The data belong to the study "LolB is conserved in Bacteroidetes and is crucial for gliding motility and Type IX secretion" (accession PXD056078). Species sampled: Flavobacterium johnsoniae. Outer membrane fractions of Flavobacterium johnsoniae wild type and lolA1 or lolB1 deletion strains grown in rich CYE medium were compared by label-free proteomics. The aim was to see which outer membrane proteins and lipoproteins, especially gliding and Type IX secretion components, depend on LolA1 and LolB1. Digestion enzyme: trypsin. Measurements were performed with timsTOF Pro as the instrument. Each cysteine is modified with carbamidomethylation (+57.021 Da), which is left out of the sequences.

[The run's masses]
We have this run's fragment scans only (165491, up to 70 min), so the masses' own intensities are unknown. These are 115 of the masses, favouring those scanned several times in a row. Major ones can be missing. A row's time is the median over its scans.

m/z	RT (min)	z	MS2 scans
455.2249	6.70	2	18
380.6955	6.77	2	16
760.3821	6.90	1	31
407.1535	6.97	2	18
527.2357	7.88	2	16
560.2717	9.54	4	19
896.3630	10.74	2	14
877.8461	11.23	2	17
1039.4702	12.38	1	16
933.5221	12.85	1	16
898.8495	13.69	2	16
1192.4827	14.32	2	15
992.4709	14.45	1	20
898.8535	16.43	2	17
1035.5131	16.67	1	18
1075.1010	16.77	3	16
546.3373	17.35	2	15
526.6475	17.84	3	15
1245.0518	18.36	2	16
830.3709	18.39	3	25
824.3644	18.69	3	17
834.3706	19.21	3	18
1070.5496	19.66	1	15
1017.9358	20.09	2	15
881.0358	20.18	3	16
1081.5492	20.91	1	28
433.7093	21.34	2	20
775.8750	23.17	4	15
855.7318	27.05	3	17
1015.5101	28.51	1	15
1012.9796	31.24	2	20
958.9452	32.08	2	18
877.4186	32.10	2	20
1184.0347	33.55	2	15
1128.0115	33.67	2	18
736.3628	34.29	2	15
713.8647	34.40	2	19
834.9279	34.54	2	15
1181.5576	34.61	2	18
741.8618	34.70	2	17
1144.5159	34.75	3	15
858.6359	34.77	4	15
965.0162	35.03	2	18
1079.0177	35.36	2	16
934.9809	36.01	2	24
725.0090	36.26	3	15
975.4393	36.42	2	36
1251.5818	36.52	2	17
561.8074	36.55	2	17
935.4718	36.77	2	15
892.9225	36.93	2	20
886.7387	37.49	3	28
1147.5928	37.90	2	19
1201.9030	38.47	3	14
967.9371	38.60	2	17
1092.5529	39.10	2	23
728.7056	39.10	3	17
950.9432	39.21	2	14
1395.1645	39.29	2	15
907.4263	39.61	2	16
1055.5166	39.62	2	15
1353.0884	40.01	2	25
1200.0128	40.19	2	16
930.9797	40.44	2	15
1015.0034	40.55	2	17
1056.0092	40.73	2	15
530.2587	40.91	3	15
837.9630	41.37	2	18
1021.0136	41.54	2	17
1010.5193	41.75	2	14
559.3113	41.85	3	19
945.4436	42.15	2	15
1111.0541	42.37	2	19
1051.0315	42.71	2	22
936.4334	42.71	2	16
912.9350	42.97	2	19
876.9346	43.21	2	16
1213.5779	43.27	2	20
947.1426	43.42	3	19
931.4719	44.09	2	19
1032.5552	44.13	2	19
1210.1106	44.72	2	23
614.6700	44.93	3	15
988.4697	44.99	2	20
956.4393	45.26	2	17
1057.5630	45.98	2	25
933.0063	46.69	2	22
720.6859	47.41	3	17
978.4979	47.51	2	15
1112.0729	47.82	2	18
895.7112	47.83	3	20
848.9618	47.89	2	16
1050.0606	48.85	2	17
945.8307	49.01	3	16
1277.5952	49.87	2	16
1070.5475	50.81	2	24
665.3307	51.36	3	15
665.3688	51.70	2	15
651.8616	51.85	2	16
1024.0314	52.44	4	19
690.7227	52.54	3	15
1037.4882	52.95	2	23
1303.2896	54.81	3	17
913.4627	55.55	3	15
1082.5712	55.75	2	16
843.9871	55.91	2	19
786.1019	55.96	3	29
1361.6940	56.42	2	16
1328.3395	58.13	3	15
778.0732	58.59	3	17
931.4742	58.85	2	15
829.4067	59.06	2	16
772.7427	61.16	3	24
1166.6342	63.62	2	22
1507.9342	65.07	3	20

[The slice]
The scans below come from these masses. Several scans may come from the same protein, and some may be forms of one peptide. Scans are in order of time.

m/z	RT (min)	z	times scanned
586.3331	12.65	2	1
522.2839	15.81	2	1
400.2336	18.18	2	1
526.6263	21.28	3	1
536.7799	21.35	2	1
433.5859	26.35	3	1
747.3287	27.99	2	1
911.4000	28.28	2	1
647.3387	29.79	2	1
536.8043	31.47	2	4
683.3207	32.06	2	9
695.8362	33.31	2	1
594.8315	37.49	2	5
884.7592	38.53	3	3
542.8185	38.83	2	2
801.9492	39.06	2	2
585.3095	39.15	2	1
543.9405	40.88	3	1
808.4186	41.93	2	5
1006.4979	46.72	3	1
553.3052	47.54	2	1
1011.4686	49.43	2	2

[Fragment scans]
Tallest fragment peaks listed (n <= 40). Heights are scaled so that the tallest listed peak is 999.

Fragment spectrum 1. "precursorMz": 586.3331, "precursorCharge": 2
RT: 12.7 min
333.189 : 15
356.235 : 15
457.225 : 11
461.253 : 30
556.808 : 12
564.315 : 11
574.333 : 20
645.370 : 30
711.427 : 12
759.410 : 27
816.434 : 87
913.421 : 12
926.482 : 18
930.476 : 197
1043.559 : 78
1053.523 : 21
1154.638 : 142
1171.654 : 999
Best candidate: KINGNALQSAR (0.99)
Fragment annotation: 333.189 = y3+, 356.235 = b3+, 457.225 = y9-NH3++, 461.253 = y4+, 574.333 = y5+, 645.370 = y6+, 711.427 = b7+, 759.410 = y7+, 816.434 = y8+, 930.476 = y9+, 1043.559 = y10+, 1171.654 = precursor+

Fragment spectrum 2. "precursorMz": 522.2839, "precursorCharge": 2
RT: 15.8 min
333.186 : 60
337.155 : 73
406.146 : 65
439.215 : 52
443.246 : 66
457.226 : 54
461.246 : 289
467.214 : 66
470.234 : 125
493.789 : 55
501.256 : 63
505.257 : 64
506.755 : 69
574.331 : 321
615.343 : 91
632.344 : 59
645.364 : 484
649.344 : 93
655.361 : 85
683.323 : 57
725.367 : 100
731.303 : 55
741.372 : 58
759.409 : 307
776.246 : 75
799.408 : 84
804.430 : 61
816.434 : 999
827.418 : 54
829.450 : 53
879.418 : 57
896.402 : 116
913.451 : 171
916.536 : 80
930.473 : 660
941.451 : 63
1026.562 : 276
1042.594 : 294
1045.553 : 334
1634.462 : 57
Compared with scan 1, this peptide measures about 128.10 Da lighter. Recurring here: scan 1's y3+, y4+, y5+, y6+, y7+, y8+ and y9+.
Best candidate: INGNALQSAR (0.99)
Fragment annotation: 333.186 = y3+, 457.226 = y9-NH3++, 461.246 = y4+, 470.234 = b5+, 574.331 = y5+, 645.364 = y6+, 759.409 = y7+, 799.408 = y8-NH3+, 816.434 = y8+, 913.451 = y9-NH3+, 930.473 = y9+

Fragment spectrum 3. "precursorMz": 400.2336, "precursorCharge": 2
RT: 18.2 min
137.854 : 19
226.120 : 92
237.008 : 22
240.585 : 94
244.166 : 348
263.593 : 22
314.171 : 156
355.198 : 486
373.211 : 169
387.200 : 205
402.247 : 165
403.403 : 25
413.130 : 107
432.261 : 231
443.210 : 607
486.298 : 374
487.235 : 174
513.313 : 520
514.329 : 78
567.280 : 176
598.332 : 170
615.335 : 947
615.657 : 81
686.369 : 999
Best candidate: LAEIEPK (0.99)
Fragment annotation: 244.166 = y2+, 314.171 = b3+, 355.198 = y3-H2O+, 373.211 = y3+, 486.298 = y4+, 615.335 = y5+, 686.369 = y6+

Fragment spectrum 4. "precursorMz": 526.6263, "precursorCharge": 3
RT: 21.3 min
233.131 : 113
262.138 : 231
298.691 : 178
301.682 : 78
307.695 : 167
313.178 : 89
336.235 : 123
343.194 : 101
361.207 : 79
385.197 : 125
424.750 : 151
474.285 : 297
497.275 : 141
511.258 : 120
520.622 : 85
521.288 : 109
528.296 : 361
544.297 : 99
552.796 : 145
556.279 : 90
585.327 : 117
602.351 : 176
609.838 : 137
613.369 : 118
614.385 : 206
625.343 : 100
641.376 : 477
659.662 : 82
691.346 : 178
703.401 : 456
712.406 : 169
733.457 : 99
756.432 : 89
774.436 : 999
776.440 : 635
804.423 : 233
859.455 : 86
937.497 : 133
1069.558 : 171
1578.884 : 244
Best candidate: KRNELYATQIVDK (0.99)
Fragment annotation: 262.138 = y2+, 301.682 = y5++, 343.194 = y3-H2O+, 361.207 = y3+, 474.285 = y4+, 511.258 = b4-NH3+, 520.622 = precursor-H2O+++, 528.296 = b4+, 552.796 = b9++, 585.327 = y5-NH3+, 602.351 = y5+, 641.376 = b5+, 703.401 = y6+, 756.432 = y7-H2O+, 774.436 = y7+, 776.440 = a6+, 804.423 = b6+, 937.497 = y8+

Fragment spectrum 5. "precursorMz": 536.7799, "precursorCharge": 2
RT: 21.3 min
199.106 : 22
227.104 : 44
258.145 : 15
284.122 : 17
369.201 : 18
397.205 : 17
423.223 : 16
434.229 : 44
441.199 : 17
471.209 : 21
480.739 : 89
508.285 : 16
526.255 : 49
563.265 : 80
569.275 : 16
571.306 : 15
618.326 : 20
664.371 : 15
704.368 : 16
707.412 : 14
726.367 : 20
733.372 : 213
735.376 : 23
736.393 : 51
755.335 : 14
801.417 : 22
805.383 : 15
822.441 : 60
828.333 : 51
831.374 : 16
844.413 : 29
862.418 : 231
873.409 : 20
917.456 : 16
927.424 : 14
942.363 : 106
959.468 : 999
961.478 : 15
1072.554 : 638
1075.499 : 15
Best candidate: LPEGIESAEK (0.99)
Fragment annotation: 199.106 = int PE-CO, 227.104 = int PE, 258.145 = y2-H2O+, 284.122 = int PEG, 397.205 = b4+, 434.229 = y4+, 563.265 = y5+, 726.367 = b7+, 733.372 = y7+, 844.413 = y8-H2O+, 862.418 = y8+, 959.468 = y9+, 1072.554 = precursor+

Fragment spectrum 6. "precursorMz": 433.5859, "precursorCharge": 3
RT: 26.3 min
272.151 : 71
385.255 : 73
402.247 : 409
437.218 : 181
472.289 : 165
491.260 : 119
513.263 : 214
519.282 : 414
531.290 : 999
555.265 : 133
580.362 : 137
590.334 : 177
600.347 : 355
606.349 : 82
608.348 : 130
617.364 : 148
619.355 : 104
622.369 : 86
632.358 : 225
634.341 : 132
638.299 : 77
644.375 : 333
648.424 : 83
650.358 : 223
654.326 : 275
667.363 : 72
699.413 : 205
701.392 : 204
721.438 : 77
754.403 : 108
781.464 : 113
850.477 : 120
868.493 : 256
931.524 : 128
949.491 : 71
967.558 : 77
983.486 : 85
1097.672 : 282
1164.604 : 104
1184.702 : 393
Best candidate: NSLRPVLSDVAK (0.90)
Fragment annotation: 519.282 = y5+, 632.358 = y6+, 650.358 = b6-NH3+, 850.477 = b8-NH3+, 967.558 = y9-NH3+, 1097.672 = y10+, 1184.702 = y11+

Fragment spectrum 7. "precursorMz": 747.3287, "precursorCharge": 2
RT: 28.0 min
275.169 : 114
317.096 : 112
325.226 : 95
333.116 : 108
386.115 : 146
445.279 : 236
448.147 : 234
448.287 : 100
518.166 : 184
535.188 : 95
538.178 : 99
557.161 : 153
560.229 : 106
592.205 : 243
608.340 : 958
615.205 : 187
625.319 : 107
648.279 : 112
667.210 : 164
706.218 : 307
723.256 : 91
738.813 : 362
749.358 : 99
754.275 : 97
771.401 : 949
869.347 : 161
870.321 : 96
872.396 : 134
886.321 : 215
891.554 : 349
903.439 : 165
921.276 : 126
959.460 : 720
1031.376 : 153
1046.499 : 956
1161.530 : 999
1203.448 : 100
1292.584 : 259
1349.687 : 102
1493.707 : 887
Best candidate: SNMDSGMYYGIQK (0.99)
Fragment annotation: 275.169 = y2+, 445.279 = y4+, 448.147 = b4+, 535.188 = b5+, 592.205 = b6+, 608.340 = y5+, 706.218 = b7-NH3+, 723.256 = b7+, 738.813 = precursor-NH3++, 771.401 = y6+, 886.321 = b8+, 959.460 = y8+, 1031.376 = b9-H2O+, 1046.499 = y9+, 1161.530 = y10+, 1292.584 = y11+

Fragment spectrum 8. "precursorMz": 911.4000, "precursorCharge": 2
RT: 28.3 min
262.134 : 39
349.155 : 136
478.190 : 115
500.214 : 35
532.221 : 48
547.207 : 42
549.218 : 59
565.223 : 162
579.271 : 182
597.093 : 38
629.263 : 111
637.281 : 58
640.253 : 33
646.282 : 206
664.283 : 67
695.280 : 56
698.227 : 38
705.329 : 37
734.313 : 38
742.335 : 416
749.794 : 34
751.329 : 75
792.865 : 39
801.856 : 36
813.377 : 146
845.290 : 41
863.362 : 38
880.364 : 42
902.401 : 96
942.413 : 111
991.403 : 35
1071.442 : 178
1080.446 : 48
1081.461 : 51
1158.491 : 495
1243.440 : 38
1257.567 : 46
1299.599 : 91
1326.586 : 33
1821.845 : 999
Best candidate: SNFESVSEEAYTDTSR (0.99)
Fragment annotation: 349.155 = b3+, 478.190 = b4+, 547.207 = b5-H2O+, 565.223 = b5+, 579.271 = y5+, 646.282 = b6-H2O+, 664.283 = b6+, 734.313 = b7-NH3+, 742.335 = y6+, 751.329 = b7+, 801.856 = y14-H2O++, 813.377 = y7+, 880.364 = b8+, 902.401 = precursor-H2O++, 942.413 = y8+, 991.403 = b9-H2O+, 1071.442 = y9+, 1080.446 = b10+, 1158.491 = y10+, 1257.567 = y11+, 1326.586 = y12-H2O+

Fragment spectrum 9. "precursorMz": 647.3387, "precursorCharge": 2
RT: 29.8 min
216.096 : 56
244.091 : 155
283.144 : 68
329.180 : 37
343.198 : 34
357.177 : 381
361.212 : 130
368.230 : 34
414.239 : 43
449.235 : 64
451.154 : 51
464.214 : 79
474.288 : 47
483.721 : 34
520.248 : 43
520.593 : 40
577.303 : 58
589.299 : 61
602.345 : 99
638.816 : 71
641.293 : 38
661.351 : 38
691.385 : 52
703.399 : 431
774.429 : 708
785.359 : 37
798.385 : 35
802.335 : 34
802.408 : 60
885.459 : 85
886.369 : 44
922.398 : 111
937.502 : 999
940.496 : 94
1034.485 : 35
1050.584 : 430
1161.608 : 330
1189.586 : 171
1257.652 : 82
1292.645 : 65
Relative to scan 4, the neutral mass is about 284.19 Da lighter. Recurring here: that scan's y3+, y4+, y5+, y6+, y7+ and y8+. Moved by the same mass: that scan's b5+ to 357.177 (b3+ here).
Best candidate: NELYATQIVDK (0.99)
Fragment annotation: 216.096 = a2+, 244.091 = b2+, 329.180 = a3+, 343.198 = y3-H2O+, 357.177 = b3+, 361.212 = y3+, 464.214 = int YATQ, 474.288 = y4+, 520.248 = b4+, 602.345 = y5+, 638.816 = precursor-NH3++, 703.399 = y6+, 774.429 = y7+, 937.502 = y8+, 1050.584 = y9+, 1161.608 = y10-H2O+

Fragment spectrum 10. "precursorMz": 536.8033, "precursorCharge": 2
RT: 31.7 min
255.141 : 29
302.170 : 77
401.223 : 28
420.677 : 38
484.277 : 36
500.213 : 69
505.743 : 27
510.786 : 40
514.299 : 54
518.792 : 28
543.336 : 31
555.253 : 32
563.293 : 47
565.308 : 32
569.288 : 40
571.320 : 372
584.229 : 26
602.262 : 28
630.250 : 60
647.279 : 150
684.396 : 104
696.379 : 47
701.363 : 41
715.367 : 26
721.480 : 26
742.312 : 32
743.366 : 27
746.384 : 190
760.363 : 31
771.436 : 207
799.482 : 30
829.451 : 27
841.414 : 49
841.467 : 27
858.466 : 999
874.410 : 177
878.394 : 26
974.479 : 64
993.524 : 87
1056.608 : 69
Best candidate: TISSLGELPR (0.99)
Fragment annotation: 255.141 = y2-NH3+, 302.170 = b3+, 484.277 = b5-H2O+, 514.299 = y4+, 571.320 = y5+, 684.396 = y6+, 771.436 = y7+, 858.466 = y8+

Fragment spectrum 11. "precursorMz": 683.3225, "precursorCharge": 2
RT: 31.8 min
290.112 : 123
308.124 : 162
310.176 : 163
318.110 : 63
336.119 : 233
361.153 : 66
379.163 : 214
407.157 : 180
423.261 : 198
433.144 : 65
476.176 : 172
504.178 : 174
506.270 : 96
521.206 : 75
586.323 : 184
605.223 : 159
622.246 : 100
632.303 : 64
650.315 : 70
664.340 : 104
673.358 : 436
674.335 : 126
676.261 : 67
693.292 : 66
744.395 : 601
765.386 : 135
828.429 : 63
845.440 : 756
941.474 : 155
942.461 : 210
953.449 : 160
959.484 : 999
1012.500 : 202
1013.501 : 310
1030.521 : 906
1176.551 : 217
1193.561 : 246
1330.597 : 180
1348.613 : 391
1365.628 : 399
Best candidate: no reliable match
Some peaks fit a peptide that may have been co-isolated: NGYANTASYLYK/2 at m/z 682.82, with 310.176 = y2+, 423.261 = y3+, 586.323 = y4+, 673.358 = y5+, 744.395 = y6+, 845.440 = y7+, 959.484 = y8+, 1030.521 = y9+

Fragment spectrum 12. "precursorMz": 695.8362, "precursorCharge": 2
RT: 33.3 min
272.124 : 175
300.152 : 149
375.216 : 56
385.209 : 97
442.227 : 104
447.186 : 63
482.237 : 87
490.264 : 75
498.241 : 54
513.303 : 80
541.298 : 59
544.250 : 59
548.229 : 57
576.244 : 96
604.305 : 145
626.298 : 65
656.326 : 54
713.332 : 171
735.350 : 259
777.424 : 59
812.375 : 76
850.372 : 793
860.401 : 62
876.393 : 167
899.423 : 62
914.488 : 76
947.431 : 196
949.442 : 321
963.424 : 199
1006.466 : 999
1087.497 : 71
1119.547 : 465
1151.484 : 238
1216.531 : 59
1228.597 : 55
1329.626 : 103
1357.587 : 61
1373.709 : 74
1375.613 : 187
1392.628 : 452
Best candidate: AAELGVDMNDISR (0.99)
Fragment annotation: 272.124 = b3+, 385.209 = b4+, 442.227 = b5+, 490.264 = y4+, 513.303 = a6+, 541.298 = b6+, 604.305 = y5+, 656.326 = b7+, 735.350 = y6+, 850.372 = y7+, 949.442 = y8+, 1006.466 = y9+, 1119.547 = y10+

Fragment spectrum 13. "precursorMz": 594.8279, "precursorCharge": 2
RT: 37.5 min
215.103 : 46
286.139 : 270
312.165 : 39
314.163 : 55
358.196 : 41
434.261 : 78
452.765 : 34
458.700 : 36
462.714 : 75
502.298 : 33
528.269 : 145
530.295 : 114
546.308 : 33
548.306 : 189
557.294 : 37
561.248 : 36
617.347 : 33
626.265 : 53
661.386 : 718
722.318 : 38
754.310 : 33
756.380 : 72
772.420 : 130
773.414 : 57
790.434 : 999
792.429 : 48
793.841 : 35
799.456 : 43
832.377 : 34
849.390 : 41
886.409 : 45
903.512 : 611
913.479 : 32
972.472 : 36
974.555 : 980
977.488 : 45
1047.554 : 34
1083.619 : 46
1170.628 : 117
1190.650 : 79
Best candidate: DVALELNSLSK (0.99)
Fragment annotation: 215.103 = b2+, 286.139 = b3+, 434.261 = y4+, 528.269 = b5+, 530.295 = y5-H2O+, 548.306 = y5+, 661.386 = y6+, 772.420 = y7-H2O+, 773.414 = y7-NH3+, 790.434 = y7+, 903.512 = y8+, 974.555 = y9+

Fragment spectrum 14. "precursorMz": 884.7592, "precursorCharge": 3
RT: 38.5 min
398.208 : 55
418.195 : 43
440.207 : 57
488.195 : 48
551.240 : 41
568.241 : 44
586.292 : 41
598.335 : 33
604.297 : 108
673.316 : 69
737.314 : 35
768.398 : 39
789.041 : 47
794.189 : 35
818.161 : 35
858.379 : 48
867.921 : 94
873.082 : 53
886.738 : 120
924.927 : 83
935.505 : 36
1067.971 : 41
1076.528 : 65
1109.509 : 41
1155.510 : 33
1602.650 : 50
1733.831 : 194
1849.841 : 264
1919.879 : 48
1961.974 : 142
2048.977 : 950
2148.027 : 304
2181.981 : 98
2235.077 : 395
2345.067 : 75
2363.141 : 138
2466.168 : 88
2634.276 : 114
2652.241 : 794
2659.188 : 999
Best candidate: TSTQSVSLDPEDEESIHYISSISK (0.90)
Fragment annotation: 418.195 = b4+, 586.292 = b6-H2O+, 604.297 = b6+, 673.316 = b7-H2O+, 924.927 = y16++, 1733.831 = y15+, 2048.977 = y18+, 2148.027 = y19+, 2235.077 = y20+, 2363.141 = y21+

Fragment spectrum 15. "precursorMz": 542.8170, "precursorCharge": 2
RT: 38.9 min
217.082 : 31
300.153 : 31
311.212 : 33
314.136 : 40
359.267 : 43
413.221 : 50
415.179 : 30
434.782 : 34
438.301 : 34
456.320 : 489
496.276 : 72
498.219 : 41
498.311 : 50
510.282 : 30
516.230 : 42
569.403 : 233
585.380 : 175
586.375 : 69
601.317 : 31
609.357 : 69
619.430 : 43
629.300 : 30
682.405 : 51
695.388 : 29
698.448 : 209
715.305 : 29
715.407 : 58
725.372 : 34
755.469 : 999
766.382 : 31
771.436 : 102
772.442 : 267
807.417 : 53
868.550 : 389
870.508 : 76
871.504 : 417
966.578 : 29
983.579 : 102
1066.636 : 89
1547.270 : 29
Best candidate: TDIGEIPVLK (0.99)
Fragment annotation: 217.082 = b2+, 359.267 = y3+, 434.782 = y8++, 456.320 = y4+, 498.219 = b5-H2O+, 516.230 = b5+, 569.403 = y5+, 698.448 = y6+, 755.469 = y7+, 807.417 = b8-H2O+, 868.550 = y8+, 983.579 = y9+

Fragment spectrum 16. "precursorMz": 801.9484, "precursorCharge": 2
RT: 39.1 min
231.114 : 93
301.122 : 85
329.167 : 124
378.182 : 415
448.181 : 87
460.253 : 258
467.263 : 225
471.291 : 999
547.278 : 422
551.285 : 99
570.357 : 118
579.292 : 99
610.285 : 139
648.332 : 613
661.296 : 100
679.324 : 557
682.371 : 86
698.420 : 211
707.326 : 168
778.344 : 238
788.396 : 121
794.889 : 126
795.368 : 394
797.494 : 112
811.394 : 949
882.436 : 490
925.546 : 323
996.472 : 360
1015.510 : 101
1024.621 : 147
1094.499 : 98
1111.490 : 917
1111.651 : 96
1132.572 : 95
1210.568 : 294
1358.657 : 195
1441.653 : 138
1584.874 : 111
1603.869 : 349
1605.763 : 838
Best candidate: AGLSYSVQVQVPLNK (0.99)
Fragment annotation: 471.291 = y4+, 570.357 = y5+, 698.420 = y6+, 788.396 = b8-H2O+, 797.494 = y7+, 925.546 = y8+, 1015.510 = b10-H2O+, 1024.621 = y9+, 1111.651 = y10+

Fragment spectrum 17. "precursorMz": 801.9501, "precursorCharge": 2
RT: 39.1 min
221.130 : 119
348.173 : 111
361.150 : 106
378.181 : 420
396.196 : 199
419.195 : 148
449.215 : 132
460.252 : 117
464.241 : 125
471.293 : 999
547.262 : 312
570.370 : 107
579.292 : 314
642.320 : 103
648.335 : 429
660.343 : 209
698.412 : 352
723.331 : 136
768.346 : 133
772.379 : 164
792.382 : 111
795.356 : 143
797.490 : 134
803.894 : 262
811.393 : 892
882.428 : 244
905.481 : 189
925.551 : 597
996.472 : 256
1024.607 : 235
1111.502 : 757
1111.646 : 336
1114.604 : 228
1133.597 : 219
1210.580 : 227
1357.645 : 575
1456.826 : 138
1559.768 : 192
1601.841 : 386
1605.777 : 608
The same precursor as scan 16 and at about the same time. Shared peaks include that scan's y4+, y5+, y6+, y7+, y8+, y9+ and y10+.
Best candidate: AGLSYSVQVQVPLNK (0.99)
Fragment annotation: 471.293 = y4+, 570.370 = y5+, 660.343 = b7-H2O+, 698.412 = y6+, 797.490 = y7+, 905.481 = b9+, 925.551 = y8+, 1024.607 = y9+, 1111.646 = y10+, 1114.604 = b11-H2O+, 1456.826 = y13-H2O+

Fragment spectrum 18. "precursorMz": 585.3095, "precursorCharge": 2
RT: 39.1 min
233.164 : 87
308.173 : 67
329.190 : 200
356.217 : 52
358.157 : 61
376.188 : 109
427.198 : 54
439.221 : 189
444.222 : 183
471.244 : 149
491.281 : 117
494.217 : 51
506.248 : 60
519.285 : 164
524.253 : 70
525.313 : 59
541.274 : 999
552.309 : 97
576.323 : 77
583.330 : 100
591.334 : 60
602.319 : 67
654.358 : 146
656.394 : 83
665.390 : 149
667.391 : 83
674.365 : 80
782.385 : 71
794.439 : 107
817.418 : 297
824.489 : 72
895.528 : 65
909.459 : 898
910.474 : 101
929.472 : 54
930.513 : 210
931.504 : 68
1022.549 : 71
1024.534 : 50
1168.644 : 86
Best candidate: FIDEILYEK (0.99)
Fragment annotation: 233.164 = a2+, 356.217 = int EIL, 376.188 = b3+, 439.221 = y3+, 471.244 = int IDEI, 519.285 = int EILY, 552.309 = y4+, 665.390 = y5+, 794.439 = y6+, 909.459 = y7+, 1022.549 = y8+

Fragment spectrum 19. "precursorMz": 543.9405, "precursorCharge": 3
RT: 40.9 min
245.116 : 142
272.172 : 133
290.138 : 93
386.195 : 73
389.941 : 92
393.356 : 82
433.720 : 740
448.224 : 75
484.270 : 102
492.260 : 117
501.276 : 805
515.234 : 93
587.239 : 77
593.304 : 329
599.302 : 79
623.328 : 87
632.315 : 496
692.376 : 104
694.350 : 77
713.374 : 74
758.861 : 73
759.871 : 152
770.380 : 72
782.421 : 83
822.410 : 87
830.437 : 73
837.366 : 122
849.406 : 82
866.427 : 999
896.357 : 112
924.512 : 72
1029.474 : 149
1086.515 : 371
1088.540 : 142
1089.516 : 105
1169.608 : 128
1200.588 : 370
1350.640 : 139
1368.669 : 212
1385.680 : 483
Best candidate: IMWLGYPHMPTGAR (0.99)
Fragment annotation: 433.720 = y8++, 501.276 = y5+, 632.315 = y6+, 758.861 = y13++, 849.406 = y8-NH3+, 866.427 = y8+, 1029.474 = y9+, 1086.515 = y10+, 1368.669 = y12-NH3+, 1385.680 = y12+

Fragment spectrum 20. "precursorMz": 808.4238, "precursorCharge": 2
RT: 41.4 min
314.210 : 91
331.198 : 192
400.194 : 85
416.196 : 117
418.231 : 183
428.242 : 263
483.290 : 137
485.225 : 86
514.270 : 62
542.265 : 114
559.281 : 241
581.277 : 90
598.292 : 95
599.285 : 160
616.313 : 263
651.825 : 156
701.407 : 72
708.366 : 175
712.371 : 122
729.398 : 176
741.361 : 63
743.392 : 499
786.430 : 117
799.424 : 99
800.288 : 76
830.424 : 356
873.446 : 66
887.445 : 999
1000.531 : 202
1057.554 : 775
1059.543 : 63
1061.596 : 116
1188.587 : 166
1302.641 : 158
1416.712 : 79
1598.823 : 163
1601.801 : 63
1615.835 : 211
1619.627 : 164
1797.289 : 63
Best candidate: SIINMGIGSPDLSPSK (0.99)
Fragment annotation: 314.210 = b3+, 331.198 = y3+, 416.196 = int INMG, 418.231 = y4+, 428.242 = b4+, 542.265 = b5-NH3+, 559.281 = b5+, 598.292 = b6-H2O+, 599.285 = b6-NH3+, 616.313 = b6+, 651.825 = y13++, 701.407 = a7+, 708.366 = y14++, 712.371 = b7-NH3+, 729.398 = b7+, 743.392 = y7+, 786.430 = b8+, 799.424 = precursor-H2O++, 830.424 = y8+, 873.446 = b9+, 887.445 = y9+, 1000.531 = y10+, 1057.554 = y11+, 1188.587 = y12+, 1302.641 = y13+, 1615.835 = precursor+

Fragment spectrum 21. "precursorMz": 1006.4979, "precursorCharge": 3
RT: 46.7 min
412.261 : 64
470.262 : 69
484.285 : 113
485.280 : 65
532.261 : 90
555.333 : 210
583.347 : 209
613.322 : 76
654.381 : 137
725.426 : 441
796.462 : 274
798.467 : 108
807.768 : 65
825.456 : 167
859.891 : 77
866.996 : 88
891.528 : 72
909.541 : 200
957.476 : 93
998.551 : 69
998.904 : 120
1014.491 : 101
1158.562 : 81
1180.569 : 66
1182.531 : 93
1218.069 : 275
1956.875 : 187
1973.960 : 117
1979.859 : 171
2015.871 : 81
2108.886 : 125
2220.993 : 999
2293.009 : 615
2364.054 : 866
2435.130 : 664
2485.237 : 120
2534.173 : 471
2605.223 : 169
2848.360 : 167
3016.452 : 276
Best candidate: AVIEAVAAAIQDENGHGYQSYQGLPEMR (0.90)
Fragment annotation: 484.285 = b5+, 532.261 = y4+, 583.347 = b6+, 654.381 = b7+, 725.426 = b8+, 796.462 = b9+, 859.891 = y15-H2O++, 891.528 = b10-H2O+, 909.541 = b10+, 1158.562 = b22++, 1182.531 = y21++, 1218.069 = y22++, 2108.886 = y18+, 2293.009 = y20+, 2364.054 = y21+, 2435.130 = y22+, 2534.173 = y23+, 2605.223 = y24+

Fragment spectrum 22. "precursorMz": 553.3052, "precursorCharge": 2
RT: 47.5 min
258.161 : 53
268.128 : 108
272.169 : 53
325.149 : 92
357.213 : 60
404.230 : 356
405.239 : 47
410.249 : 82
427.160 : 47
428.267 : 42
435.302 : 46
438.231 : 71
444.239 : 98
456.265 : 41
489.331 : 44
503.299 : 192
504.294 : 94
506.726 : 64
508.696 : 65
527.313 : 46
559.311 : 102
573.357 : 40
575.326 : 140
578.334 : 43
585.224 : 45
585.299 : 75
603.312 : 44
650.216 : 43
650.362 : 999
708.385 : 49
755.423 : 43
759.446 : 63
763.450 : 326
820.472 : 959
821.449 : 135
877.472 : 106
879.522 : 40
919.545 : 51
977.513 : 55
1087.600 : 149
Best candidate: EGVGLFVWAK (0.99)
Fragment annotation: 268.128 = b3-H2O+, 325.149 = b4-H2O+, 404.230 = y3+, 438.231 = b5-H2O+, 503.299 = y4+, 585.299 = b6-H2O+, 603.312 = b6+, 650.362 = y5+, 763.450 = y6+, 820.472 = y7+, 919.545 = y8+

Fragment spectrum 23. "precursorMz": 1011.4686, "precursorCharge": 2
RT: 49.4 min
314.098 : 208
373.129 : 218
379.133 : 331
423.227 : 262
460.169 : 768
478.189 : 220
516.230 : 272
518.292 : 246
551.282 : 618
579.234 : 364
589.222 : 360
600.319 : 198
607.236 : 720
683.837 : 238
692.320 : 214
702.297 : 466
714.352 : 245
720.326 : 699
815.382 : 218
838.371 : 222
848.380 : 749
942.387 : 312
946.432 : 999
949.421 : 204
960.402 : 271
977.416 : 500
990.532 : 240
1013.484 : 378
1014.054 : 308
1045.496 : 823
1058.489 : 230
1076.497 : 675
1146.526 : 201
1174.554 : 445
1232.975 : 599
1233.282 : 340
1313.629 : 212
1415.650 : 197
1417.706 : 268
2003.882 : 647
Best candidate: SNEEFLQEVMTYQEFK (0.99)
Fragment annotation: 314.098 = b3-NH3+, 423.227 = y3+, 460.169 = b4+, 551.282 = y4+, 589.222 = b5-H2O+, 607.236 = b5+, 702.297 = b6-H2O+, 714.352 = y5+, 720.326 = b6+, 815.382 = y6+, 848.380 = b7+, 946.432 = y7+, 960.402 = b8-NH3+, 977.416 = b8+, 1045.496 = y8+, 1058.489 = b9-H2O+, 1076.497 = b9+, 1174.554 = y9+

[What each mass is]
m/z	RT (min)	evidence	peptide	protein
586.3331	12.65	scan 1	KINGNALQSAR	Acriflavin resistance protein (A5FBY4)
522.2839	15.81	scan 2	INGNALQSAR	Acriflavin resistance protein (A5FBY4)
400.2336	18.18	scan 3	LAEIEPK	Hypothetical lipoprotein (A5FHJ6)
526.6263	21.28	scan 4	KRNELYATQIVDK	Acriflavin resistance protein (A5FBY4)
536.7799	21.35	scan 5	LPEGIESAEK	Aminotransferase (A0A1M5T9E7)
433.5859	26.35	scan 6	NSLRPVLSDVAK	Acriflavin resistance protein (A5FBY4)
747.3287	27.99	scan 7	SNMDSGMYYGIQK	Aminotransferase (A0A1M5T9E7)
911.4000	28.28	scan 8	SNFESVSEEAYTDTSR	Hypothetical lipoprotein (A5FHJ6)
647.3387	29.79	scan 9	NELYATQIVDK	Acriflavin resistance protein (A5FBY4)
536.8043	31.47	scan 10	TISSLGELPR	Acriflavin resistance protein (A5FBY4)
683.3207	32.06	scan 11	not assigned	-
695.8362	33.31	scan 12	AAELGVDMNDISR	Acriflavin resistance protein (A5FBY4)
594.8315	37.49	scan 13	DVALELNSLSK	Aminotransferase (A0A1M5T9E7)
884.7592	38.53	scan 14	TSTQSVSLDPEDEESIHYISSISK	Acriflavin resistance protein (A5FBY4)
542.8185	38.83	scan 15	TDIGEIPVLK	Acriflavin resistance protein (A5FBY4)
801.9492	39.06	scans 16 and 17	AGLSYSVQVQVPLNK	Acriflavin resistance protein (A5FBY4)
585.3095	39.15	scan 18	FIDEILYEK	Aminotransferase (A0A1M5T9E7)
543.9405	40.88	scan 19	IMWLGYPHMPTGAR	Aminotransferase (A0A1M5T9E7)
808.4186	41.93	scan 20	SIINMGIGSPDLSPSK	Aminotransferase (A0A1M5T9E7)
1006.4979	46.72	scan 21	AVIEAVAAAIQDENGHGYQSYQGLPEMR	Aminotransferase (A0A1M5T9E7)
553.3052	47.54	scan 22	EGVGLFVWAK	Aminotransferase (A0A1M5T9E7)
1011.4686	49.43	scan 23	SNEEFLQEVMTYQEFK	Hypothetical lipoprotein (A5FHJ6)

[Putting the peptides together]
- Scans 1, 2, 4, 6, 9, 10, 12, 14, 15, 16 and 17: 10 peptides of Acriflavin resistance protein (Fjoh_4285, A5FBY4). These scans cover residues 723-735, 765-777, 799-813, 818-839, 879-888, 989-999 and 1067-1090 of its 1095 residues.
- Scans 3, 8 and 23: 3 peptides of Hypothetical lipoprotein (Fjoh_2300, A5FHJ6). These scans cover residues 46-61, 77-92 and 162-168 of its 169 residues.
- Scans 5, 7, 13, 18, 19, 20, 21 and 22: 8 peptides of Aminotransferase (SAMN05444388_11136, A0A1M5T9E7). These scans cover residues 32-75, 169-182, 227-237, 264-276 and 317-345 of its 381 residues.